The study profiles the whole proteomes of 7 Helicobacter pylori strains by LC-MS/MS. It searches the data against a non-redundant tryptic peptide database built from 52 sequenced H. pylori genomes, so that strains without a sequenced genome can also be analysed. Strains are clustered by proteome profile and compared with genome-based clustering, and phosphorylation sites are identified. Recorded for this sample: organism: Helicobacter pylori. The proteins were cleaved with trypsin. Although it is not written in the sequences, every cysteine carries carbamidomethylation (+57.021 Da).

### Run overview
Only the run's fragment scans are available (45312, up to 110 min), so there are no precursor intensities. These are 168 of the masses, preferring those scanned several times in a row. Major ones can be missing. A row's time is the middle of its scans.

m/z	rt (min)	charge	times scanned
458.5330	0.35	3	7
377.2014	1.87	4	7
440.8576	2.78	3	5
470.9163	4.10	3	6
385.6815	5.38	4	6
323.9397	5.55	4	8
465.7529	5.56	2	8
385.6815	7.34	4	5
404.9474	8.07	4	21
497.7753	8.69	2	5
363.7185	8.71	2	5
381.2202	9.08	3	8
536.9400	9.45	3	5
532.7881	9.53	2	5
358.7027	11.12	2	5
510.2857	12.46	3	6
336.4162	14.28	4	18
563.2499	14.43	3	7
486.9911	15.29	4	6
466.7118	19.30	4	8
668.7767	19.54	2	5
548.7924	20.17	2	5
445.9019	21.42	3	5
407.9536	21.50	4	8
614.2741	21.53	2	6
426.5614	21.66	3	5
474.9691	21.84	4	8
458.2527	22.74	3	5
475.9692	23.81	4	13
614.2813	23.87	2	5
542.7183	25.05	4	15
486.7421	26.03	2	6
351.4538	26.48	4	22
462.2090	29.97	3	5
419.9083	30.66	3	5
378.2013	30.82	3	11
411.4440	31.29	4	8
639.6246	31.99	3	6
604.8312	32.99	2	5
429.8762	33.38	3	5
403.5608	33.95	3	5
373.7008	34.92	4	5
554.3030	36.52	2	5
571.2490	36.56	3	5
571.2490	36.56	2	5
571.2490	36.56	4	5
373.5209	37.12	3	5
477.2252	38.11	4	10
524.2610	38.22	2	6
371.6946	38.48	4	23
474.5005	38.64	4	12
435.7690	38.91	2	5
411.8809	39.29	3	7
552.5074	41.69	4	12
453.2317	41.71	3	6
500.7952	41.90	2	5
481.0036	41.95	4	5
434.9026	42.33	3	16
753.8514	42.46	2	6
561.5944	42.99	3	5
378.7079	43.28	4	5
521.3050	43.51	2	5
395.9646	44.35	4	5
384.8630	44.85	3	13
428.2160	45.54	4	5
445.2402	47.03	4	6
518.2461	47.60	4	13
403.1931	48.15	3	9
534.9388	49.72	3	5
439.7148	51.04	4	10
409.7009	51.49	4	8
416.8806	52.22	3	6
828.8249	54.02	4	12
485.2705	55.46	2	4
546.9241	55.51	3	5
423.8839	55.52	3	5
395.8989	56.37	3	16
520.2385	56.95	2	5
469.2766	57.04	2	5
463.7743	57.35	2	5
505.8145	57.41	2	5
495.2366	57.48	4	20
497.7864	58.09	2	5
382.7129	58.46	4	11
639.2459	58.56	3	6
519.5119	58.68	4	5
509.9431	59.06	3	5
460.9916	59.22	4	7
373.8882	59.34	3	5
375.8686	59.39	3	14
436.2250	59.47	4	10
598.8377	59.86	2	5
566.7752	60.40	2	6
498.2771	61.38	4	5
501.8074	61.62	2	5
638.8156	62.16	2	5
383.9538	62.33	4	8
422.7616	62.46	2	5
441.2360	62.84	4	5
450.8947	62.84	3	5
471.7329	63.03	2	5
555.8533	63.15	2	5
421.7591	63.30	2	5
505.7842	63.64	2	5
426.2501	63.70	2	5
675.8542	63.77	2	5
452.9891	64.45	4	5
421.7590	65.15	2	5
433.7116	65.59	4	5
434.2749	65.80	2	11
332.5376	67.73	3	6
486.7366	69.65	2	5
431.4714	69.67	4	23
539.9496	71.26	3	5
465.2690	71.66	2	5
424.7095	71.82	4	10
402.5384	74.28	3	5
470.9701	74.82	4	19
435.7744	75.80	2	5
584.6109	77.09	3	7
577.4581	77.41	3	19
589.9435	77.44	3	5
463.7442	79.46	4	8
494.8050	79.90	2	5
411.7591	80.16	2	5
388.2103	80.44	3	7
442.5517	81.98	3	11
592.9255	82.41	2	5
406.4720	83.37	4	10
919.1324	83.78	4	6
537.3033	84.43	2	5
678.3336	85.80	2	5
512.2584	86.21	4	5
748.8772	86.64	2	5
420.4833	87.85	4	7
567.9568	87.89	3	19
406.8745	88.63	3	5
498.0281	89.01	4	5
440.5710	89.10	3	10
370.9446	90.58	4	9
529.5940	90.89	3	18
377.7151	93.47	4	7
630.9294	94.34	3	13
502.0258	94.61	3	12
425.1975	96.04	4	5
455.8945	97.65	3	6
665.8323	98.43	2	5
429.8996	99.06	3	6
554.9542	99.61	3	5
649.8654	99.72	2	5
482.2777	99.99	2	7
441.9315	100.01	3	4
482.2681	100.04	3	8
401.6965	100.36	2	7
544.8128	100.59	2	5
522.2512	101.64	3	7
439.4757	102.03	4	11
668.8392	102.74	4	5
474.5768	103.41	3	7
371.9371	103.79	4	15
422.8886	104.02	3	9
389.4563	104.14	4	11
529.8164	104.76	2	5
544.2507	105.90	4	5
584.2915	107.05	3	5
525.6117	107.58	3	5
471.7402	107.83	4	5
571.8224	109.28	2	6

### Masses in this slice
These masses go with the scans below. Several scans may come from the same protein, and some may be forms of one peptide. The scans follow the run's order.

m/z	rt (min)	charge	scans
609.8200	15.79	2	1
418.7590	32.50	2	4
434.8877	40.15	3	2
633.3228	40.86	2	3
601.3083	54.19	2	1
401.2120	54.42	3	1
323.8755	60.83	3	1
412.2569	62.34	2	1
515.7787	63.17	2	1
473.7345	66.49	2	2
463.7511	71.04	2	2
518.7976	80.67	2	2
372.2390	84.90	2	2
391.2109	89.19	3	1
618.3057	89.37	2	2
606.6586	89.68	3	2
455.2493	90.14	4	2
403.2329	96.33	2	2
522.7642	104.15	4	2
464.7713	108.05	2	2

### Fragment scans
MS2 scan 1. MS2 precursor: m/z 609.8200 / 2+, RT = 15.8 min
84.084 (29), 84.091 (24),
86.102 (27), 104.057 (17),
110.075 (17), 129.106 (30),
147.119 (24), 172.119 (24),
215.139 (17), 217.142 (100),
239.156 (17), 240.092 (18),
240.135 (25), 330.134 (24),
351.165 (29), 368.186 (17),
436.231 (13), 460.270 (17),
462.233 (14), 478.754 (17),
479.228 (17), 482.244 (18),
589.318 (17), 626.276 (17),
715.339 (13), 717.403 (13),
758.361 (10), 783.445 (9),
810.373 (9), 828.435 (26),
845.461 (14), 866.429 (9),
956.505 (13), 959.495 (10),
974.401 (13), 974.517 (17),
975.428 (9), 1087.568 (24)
Candidate: MLEQKEEALK - 99%
Peak labels: y4 (460.27), y8-H2O++ (478.75), y5 (589.32), y6 (717.40), y7-NH3 (828.44), y7 (845.46)

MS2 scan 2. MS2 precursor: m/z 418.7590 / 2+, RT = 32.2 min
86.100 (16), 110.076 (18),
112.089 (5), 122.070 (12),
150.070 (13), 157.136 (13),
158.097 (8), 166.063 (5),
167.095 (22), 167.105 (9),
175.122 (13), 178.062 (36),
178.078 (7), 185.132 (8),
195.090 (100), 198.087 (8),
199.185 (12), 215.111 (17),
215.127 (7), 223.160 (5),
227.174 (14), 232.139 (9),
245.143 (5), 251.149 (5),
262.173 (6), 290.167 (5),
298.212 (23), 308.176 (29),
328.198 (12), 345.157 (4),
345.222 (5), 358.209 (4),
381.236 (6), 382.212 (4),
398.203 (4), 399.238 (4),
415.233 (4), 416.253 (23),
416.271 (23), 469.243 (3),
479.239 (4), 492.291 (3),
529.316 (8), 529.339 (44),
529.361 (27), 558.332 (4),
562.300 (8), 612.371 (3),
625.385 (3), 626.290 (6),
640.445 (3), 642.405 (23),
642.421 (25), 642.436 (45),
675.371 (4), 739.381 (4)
Candidate: GHIIAIGR - 99%
Peak labels: a2 (167.10), y1 (175.12), b2 (195.09), y2-NH3 (215.11), y2 (232.14), int(HI) (251.15), b3-H2O (290.17), int(IIA) (298.21), b3 (308.18), y3-NH3 (328.20), y3 (345.22), y4-NH3 (399.24), b5 (492.29), y5 (529.34), y6 (642.44)

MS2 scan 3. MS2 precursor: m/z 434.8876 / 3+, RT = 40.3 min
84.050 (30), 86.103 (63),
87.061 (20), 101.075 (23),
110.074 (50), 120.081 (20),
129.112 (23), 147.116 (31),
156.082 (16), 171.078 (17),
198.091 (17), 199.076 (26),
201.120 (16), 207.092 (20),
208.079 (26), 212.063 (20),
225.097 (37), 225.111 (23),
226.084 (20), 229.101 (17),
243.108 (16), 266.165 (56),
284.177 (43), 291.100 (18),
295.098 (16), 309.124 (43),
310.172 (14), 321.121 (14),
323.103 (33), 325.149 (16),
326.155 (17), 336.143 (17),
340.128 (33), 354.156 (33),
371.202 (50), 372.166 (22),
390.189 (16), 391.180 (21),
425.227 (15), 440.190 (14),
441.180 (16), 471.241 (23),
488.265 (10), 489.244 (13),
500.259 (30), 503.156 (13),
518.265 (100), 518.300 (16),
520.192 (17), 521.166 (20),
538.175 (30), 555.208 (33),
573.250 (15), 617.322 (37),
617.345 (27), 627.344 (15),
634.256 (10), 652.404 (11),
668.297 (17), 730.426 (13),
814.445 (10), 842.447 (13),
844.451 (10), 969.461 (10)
Candidate: ESQNNLVFSHK - 99%
Peak labels: Imm-H (110.07), Imm-F (120.08), y2 (284.18), int(FSH-H2O) (354.16), y3 (371.20), int(FSH) (372.17), b4-H2O (441.18), y8-NH3++ (471.24), y4-H2O (500.26), y4 (518.27), b5-H2O (555.21), y5 (617.35), b6-H2O (668.30), y6 (730.43), y7 (844.45)

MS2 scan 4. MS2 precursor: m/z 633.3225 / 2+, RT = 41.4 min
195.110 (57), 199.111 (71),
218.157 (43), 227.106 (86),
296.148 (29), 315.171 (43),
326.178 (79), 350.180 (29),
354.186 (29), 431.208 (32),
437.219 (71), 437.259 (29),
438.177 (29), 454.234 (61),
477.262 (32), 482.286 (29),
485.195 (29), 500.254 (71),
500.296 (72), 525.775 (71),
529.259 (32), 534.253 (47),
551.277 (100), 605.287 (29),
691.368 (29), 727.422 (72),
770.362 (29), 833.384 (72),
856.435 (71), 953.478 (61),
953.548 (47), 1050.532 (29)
Candidate: not identified

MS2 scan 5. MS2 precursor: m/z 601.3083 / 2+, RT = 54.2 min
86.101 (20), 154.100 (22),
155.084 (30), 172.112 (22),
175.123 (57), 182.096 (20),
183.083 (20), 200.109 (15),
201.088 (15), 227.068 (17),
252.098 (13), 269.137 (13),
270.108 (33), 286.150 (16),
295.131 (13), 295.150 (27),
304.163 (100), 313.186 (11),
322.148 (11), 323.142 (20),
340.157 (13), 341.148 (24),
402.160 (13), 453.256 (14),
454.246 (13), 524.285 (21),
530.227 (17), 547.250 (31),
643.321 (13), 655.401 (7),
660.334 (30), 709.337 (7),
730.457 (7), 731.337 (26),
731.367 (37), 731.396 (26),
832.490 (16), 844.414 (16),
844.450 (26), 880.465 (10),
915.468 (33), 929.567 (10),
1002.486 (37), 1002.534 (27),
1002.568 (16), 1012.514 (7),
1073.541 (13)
Candidate: QASALALQDER - 99%
Peak labels: b2-H2O (182.10), b3-NH3 (270.11), y2-H2O (286.15), y2 (304.16), int(ALQ) (313.19), b4-H2O (340.16), b4-NH3 (341.15), y3-NH3 (402.16), b6-H2O (524.29), y4-NH3 (530.23), y4 (547.25), y5 (660.33), y6 (731.37), y7 (844.45), b9-H2O (880.47), y9 (1002.53), y10 (1073.54)

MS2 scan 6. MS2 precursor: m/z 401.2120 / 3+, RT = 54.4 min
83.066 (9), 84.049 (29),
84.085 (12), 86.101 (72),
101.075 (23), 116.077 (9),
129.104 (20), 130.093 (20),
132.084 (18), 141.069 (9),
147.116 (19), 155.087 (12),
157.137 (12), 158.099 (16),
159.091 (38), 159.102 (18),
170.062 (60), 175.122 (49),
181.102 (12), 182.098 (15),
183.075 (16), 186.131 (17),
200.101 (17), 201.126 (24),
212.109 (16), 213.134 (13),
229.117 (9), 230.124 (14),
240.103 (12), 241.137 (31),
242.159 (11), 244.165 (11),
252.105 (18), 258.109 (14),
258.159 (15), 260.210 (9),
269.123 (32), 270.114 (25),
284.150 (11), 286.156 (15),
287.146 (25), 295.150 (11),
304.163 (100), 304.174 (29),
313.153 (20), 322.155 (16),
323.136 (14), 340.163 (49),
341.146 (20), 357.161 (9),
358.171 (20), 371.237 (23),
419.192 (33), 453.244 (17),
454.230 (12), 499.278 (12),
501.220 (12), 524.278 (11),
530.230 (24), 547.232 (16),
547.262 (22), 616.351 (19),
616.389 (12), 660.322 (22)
Candidate: QASALALQDER - 99%
Peak labels: y1 (175.12), b2-NH3 (183.08), b2 (200.10), b3-H2O (269.12), b3-NH3 (270.11), y2-H2O (286.16), y2 (304.16), y5-NH3++ (322.16), b4-H2O (340.16), b4-NH3 (341.15), b4 (358.17), y3 (419.19), b5-H2O (453.24), b5-NH3 (454.23), b6-H2O (524.28), y4-NH3 (530.23), y5 (660.32)

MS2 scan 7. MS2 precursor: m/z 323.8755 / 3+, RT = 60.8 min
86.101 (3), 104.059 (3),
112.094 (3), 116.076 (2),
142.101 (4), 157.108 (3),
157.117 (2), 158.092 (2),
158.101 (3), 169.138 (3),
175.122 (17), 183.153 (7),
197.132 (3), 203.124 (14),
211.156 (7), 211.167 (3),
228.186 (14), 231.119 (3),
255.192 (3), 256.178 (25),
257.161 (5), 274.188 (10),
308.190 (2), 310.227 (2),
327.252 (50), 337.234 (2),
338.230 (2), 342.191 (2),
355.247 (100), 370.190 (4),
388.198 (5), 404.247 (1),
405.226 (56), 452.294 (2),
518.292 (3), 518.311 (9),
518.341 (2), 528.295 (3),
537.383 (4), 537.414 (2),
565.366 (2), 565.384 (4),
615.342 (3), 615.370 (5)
Candidate: RVVPIMVR - 99%
Peak labels: y1-H2O (157.11), y1-NH3 (158.09), y1 (175.12), int(MV-CO) (203.12), a2 (228.19), int(MV) (231.12), b2 (256.18), y2-NH3 (257.16), y2 (274.19), y5++ (308.19), a3 (327.25), b3-H2O (337.23), b3 (355.25), y3-NH3 (388.20), y3 (405.23), b4 (452.29), y4 (518.31), b5 (565.38), y5 (615.37)

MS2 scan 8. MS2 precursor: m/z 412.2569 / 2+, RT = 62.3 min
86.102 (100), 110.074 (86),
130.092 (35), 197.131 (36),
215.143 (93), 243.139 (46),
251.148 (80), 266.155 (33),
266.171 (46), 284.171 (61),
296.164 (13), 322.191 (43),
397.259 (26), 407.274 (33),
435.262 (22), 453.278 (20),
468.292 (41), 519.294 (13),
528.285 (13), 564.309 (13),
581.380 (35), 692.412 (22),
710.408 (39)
Candidate: LELALHK - 99%
Peak labels: Imm-H (110.07), a2 (215.14), b2 (243.14), y2 (284.17), int(ALH) (322.19), y3 (397.26), y4 (468.29), y5 (581.38), y6-H2O (692.41), y6 (710.41)

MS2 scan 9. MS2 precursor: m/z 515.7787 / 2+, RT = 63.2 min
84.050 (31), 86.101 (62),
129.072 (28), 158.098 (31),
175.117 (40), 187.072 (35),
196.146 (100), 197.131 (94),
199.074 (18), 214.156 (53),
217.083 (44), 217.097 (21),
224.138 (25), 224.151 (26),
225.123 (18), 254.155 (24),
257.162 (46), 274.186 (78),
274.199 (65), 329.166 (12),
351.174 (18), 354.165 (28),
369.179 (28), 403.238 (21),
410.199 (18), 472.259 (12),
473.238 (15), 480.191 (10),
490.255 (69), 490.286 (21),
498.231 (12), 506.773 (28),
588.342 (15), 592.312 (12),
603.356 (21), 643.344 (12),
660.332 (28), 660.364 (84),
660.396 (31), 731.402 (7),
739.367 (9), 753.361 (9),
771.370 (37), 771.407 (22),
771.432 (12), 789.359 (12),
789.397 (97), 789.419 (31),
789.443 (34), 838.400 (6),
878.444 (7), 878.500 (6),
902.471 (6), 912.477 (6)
Candidate: QIEGISEVR - 99%
Peak labels: y1 (175.12), a2 (214.16), b2-H2O (224.14), b2-NH3 (225.12), y2-NH3 (257.16), y2 (274.19), b3-NH3 (354.17), y3 (403.24), b4-H2O (410.20), y4-H2O (472.26), y4-NH3 (473.24), y4 (490.26), p-H2O++ (506.77), y5 (603.36), y6-NH3 (643.34), y6 (660.36), b7-H2O (739.37), y7-H2O (771.41), y7 (789.42)

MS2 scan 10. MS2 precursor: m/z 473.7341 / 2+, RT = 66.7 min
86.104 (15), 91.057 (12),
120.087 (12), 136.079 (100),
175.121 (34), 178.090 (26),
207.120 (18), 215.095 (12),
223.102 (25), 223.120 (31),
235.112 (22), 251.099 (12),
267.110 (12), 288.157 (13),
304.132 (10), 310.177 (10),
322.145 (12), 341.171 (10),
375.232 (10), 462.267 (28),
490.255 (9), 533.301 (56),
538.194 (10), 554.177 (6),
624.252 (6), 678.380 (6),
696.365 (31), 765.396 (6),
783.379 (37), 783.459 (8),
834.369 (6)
Candidate: YSYASLSR - 99%
Peak labels: y1 (175.12), y4-NH3++ (223.12), b2 (251.10), y3 (375.23), y4 (462.27), y5 (533.30), y6 (696.37), y7-H2O (765.40)

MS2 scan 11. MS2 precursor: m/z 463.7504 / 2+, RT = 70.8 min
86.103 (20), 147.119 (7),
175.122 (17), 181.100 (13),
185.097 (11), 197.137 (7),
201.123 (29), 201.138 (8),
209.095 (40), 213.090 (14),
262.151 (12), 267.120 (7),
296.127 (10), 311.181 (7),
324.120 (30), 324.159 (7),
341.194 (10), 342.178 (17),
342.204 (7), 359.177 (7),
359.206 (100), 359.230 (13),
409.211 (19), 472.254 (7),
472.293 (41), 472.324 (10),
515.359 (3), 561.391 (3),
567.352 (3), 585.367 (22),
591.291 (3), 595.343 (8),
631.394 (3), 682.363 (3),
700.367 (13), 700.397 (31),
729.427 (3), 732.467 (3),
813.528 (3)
Candidate: EPDILPSR - 99%
Peak labels: b2-H2O (209.10), y2 (262.15), b3-H2O (324.12), y3-H2O (341.19), y3-NH3 (342.18), int(DIL) (342.20), y3 (359.21), y4 (472.29), y5-H2O (567.35), y5 (585.37), y6 (700.40)

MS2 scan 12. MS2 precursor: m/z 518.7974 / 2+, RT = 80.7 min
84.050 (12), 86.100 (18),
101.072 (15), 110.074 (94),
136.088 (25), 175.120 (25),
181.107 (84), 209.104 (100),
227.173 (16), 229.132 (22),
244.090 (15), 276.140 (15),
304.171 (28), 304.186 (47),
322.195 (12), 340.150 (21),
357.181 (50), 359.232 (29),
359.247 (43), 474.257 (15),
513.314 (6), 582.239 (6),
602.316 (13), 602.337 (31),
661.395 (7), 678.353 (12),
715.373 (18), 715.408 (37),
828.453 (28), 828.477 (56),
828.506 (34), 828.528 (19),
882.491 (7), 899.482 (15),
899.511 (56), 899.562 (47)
Candidate: HAILQDIAR - 50%; or HALLQDIAR - 50%
Peak labels, taking the likeliest candidate: Imm-Q (101.07), Imm-H (110.07), y1 (175.12), a2 (181.11), b2 (209.10), y2-NH3 (229.13), b3-H2O (304.17), int(LQD) (357.18), y3 (359.25), y5 (602.32), b6 (678.35), y6 (715.41), y7 (828.51), y8-NH3 (882.49)

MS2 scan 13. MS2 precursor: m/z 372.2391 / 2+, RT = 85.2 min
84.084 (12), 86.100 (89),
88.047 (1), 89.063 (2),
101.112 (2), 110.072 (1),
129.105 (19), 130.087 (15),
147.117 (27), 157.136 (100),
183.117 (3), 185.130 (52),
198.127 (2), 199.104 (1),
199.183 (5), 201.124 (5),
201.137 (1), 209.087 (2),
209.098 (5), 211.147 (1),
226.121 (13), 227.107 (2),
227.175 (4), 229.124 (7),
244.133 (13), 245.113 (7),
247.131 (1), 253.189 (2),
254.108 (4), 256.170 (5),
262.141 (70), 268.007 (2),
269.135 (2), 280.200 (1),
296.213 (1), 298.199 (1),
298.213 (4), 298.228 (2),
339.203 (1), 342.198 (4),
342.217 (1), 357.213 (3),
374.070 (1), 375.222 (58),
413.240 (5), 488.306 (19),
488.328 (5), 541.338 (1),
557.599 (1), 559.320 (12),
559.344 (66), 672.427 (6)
Candidate: ALAILDK - 99%
Peak labels: y1-NH3 (130.09), a2 (157.14), b2 (185.13), int(IL) (227.18), y2-H2O (244.13), y2-NH3 (245.11), b3 (256.17), y2 (262.14), int(LAI) (298.21), y3-H2O (357.21), y3 (375.22), int(AILD) (413.24), y4 (488.31), y5-H2O (541.34), y5 (559.34), y6 (672.43)

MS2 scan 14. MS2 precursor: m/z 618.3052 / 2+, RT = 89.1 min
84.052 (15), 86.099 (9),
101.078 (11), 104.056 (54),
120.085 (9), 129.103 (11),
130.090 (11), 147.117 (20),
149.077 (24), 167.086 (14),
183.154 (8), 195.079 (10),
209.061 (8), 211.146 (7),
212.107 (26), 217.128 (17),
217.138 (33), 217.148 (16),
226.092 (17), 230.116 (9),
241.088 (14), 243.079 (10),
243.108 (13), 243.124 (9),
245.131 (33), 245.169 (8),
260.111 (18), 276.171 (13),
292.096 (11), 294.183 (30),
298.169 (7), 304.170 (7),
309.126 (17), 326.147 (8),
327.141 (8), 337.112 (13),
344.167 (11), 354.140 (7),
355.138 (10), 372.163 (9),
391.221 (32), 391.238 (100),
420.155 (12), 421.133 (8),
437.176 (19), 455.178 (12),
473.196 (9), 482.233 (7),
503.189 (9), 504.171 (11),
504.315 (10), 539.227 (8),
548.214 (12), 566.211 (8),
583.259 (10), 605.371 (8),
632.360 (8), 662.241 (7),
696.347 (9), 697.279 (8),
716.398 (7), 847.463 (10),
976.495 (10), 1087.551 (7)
Candidate: MQENQTIPFK - 99%
Peak labels: Imm-L/I (86.10), y1-H2O (129.10), b2-NH3 (243.08), b2 (260.11), y2-H2O (276.17), y2 (294.18), y3 (391.24), int(ENQT) (473.20), b4 (503.19), y4 (504.32), y5 (605.37), y6-NH3 (716.40), y7 (847.46), y8 (976.50), y9-NH3 (1087.55)

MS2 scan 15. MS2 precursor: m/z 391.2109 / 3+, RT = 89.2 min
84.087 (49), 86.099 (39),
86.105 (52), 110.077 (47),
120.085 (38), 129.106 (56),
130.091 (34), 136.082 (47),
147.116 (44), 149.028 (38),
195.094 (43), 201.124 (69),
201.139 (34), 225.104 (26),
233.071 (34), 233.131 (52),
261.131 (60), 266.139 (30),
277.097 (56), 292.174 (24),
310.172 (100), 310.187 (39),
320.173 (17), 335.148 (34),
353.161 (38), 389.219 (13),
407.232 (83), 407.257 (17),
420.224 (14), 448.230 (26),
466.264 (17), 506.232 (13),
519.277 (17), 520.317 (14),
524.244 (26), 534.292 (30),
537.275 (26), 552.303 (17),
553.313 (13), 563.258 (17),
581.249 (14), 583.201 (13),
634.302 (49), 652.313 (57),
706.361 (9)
Candidate: AGHSLADLPYK - 99%
Peak labels: Imm-L/I (86.10), y1 (147.12), y2 (310.17), b4-H2O (335.15), b4 (353.16), y3-H2O (389.22), y3 (407.23), b5-H2O (448.23), b6-H2O (519.28), y4 (520.32), b6 (537.28), b7-H2O (634.30), b7 (652.31)

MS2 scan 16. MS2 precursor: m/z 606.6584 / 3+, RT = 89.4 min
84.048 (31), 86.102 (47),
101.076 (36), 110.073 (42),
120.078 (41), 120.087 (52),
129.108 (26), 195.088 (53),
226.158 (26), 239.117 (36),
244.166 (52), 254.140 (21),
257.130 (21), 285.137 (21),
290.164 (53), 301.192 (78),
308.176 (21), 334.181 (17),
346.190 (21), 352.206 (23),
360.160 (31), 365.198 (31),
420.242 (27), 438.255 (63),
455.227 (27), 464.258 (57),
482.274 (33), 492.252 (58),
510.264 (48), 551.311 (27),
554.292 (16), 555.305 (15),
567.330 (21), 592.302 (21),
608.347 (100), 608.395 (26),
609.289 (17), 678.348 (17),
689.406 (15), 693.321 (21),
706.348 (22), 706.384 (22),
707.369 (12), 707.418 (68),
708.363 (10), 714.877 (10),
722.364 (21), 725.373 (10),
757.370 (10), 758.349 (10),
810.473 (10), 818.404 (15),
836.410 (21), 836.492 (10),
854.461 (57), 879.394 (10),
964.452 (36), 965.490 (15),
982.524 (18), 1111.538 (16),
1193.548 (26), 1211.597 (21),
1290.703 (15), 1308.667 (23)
Candidate: GTLTHPTQQFVGLHGPK - 90%
Peak labels: Imm-H (110.07), Imm-F (120.08), y2 (244.17), y3 (301.19), b5-H2O (492.25), b5 (510.26), y6 (608.35), y7 (707.42), b7 (708.36), y13-NH3++ (714.88), b8-H2O (818.40), b8 (836.41), y9 (982.52), b10 (1111.54), y12-H2O (1290.70)

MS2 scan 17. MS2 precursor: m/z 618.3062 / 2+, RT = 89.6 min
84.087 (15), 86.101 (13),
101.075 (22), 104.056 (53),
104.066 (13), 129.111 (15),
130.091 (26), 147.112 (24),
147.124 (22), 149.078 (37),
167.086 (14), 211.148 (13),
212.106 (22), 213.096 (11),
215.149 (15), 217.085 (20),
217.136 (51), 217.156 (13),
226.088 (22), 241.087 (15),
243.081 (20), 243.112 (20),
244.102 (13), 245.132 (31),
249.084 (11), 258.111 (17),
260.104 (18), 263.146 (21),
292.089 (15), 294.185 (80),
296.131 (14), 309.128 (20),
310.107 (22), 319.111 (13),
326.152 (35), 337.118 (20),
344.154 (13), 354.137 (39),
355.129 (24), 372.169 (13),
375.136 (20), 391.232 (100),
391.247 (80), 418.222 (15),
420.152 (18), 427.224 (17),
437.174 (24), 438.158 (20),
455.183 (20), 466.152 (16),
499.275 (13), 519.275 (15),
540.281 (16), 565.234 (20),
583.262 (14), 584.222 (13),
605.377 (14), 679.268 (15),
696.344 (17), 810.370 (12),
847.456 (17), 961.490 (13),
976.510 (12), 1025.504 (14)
The same precursor as scan 14. Shared peaks include scan 14's b2, y2, y3, y5, y7 and y8.
Candidate: MQENQTIPFK - 99%
Peak labels: Imm-M (104.06), y1 (147.11), b2-NH3 (243.08), b2 (260.10), y2 (294.19), int(NQT) (344.15), y3 (391.23), y5 (605.38), y7 (847.46), y8 (976.51)

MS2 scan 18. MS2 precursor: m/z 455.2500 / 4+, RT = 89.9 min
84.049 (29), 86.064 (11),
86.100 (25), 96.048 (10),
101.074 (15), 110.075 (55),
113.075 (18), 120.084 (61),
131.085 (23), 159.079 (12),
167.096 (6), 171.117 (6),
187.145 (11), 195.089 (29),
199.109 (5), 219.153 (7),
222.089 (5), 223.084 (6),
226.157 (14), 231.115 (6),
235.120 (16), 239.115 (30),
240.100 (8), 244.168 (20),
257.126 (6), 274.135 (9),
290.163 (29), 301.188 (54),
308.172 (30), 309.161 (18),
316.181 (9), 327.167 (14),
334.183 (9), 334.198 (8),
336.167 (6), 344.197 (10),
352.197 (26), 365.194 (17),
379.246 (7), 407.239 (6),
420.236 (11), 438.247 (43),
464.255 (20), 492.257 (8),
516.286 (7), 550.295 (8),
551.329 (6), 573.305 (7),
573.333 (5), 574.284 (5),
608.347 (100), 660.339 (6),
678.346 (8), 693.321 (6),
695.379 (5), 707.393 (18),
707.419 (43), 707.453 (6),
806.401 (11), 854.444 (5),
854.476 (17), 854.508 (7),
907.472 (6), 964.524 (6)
The same neutral mass as scan 16, at another charge. The peaks in common include scan 16's y2, y3, y6 and y7.
Candidate: GTLTHPTQQFVGLHGPK - 99%
Peak labels: b2 (159.08), y2-H2O (226.16), y2 (244.17), y3 (301.19), int(GLH) (308.17), int(PTQ) (327.17), int(THP) (336.17), int(LTH) (352.20), int(GLHG) (365.19), int(VGLH) (407.24), y4-H2O (420.24), y4 (438.25), b5-H2O (492.26), y14+++ (516.29), y5 (551.33), y6 (608.35), y7 (707.42), y8 (854.48)

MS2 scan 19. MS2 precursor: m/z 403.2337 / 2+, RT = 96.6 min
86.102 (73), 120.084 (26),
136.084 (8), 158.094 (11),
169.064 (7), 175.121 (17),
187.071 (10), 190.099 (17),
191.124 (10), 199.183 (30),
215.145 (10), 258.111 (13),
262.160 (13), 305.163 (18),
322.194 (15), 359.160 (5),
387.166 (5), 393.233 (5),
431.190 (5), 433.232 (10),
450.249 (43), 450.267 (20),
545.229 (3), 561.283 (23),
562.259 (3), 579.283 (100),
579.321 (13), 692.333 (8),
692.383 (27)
Candidate: LLEGAFR - 99%
Peak labels: Imm-F (120.08), y1-NH3 (158.09), y1 (175.12), a2 (199.18), int(EGA) (258.11), y2-NH3 (305.16), y2 (322.19), y3 (393.23), y4-NH3 (433.23), y4 (450.25), y5-H2O (561.28), y5-NH3 (562.26), y5 (579.28), y6 (692.38)

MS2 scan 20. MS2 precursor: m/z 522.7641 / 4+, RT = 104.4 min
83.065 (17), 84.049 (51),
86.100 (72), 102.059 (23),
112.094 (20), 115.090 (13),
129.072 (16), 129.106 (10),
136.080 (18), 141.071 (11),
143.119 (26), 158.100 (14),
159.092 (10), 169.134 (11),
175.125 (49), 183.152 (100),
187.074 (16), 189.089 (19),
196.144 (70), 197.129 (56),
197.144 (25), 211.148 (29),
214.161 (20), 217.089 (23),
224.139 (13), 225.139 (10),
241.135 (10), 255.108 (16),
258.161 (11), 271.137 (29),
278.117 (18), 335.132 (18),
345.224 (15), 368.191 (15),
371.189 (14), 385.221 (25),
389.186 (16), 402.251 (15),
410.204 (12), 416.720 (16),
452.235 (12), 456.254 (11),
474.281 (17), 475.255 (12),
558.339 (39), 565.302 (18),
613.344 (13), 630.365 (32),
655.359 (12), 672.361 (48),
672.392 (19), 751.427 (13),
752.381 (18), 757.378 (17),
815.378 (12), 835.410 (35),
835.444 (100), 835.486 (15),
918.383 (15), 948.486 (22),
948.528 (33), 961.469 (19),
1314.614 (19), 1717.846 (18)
Candidate: QIEGISEVRDESDREGIR - 90%
Peak labels: b2-H2O (224.14), y3 (345.22), b3 (371.19), b4-H2O (410.20), y7++ (416.72), y4-H2O (456.25), y5-NH3 (613.34), y5 (630.37), b7 (757.38), y8 (961.47), y11-NH3 (1314.61), y15 (1717.85)

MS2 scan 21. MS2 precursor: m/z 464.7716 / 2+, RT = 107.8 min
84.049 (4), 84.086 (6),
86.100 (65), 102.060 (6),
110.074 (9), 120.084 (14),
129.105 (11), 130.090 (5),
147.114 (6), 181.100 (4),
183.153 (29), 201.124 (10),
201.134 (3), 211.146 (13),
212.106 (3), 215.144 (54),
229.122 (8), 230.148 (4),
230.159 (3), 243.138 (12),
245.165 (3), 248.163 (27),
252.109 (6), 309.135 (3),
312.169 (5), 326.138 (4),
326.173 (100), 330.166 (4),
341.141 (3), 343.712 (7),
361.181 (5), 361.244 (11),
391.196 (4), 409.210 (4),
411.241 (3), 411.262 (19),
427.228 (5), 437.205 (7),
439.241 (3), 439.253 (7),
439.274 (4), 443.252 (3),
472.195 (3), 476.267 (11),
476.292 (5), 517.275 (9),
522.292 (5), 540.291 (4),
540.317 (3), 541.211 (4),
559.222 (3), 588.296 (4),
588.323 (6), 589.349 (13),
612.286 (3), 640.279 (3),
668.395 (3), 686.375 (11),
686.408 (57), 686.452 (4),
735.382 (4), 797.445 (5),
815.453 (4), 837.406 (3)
Candidate: IEPLDITK - 99%
Peak labels: y1 (147.11), y2-H2O (230.15), b2 (243.14), y2 (248.16), int(PLD) (326.17), int(DIT) (330.17), y6++ (343.71), y3 (361.24), int(PLDI) (439.25), int(LDIT) (443.25), y4 (476.27), y5 (589.35), y6-H2O (668.40), y6 (686.41), y7-H2O (797.45), y7 (815.45)

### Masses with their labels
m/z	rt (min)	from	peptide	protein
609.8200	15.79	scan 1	MLEQKEEALK	a variant or close relative of DUF2130 domain-containing protein (A0ABD7CDZ9)
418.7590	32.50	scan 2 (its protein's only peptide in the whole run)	GHIIAIGR	Kinase inhibitor protein (A0AAD1G3J1) (rests on one peptide)
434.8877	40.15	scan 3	ESQNNLVFSHK	mannose-1-phosphate guanylyltransferase (A0A7K1NZY4)
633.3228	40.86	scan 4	unlabelled	-
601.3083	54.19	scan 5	QASALALQDER	DUF2130 domain-containing protein (A0ABD7CDZ9)
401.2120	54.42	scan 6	QASALALQDER	DUF2130 domain-containing protein (A0ABD7CDZ9)
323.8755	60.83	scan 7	RVVPIMVR	nrdA
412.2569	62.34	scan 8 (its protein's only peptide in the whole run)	LELALHK	HP_1445 (or a close relative) (rests on one peptide)
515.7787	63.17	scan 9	QIEGISEVR	gyrA
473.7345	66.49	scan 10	YSYASLSR	50S ribosomal protein L22 (A0AAE7DU84)
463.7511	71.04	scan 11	EPDILPSR	gyrA
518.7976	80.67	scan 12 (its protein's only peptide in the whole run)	HAILQDIAR (I or L uncertain)	Periplasmic protein (A0A377RNZ7) (rests on one peptide)
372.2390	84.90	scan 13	ALAILDK	2-oxoacid:ferredoxin oxidoreductase subunit alpha (A0A293SDE7)
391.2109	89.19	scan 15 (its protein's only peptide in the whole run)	AGHSLADLPYK	rocE (rests on one peptide)
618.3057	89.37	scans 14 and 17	MQENQTIPFK	DUF2130 domain-containing protein (A0ABD7CDZ9)
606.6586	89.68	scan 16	GTLTHPTQQFVGLHGPK	2-oxoacid:ferredoxin oxidoreductase subunit alpha (A0A293SDE7)
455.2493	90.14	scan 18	GTLTHPTQQFVGLHGPK	2-oxoacid:ferredoxin oxidoreductase subunit alpha (A0A293SDE7)
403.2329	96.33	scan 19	LLEGAFR	50S ribosomal protein L22 (A0AAE7DU84)
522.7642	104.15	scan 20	QIEGISEVRDESDREGIR	gyrA
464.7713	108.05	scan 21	IEPLDITK	nrdA

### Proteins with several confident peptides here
- Scans 1, 5, 6, 14 and 17: 3 peptides of DUF2130 domain-containing protein (HGK51_05440, A0ABD7CDZ9) or of its close relatives.
- Scans 7 and 21: 2 peptides of Ribonucleoside-diphosphate reductase subunit alpha (nrdA, P55982). These scans cover residues 11-18 and 515-522 of its 788 residues.
- Scans 9, 11 and 20: 3 peptides of DNA gyrase subunit A (gyrA, A0A6S6PDX9). These scans cover residues 159-166 and 287-304 of its 827 residues.
- Scans 10 and 19: 2 peptides of 50S ribosomal protein L22 (HK440_03265, A0AAE7DU84). These scans cover residues 20-26 and 128-135 of its 218 residues.
- Scans 13, 16 and 18: 2 peptides of 2-oxoacid:ferredoxin oxidoreductase subunit alpha (RGC53_05220, A0A293SDE7). These scans cover residues 321-327 and 387-403 of its 407 residues.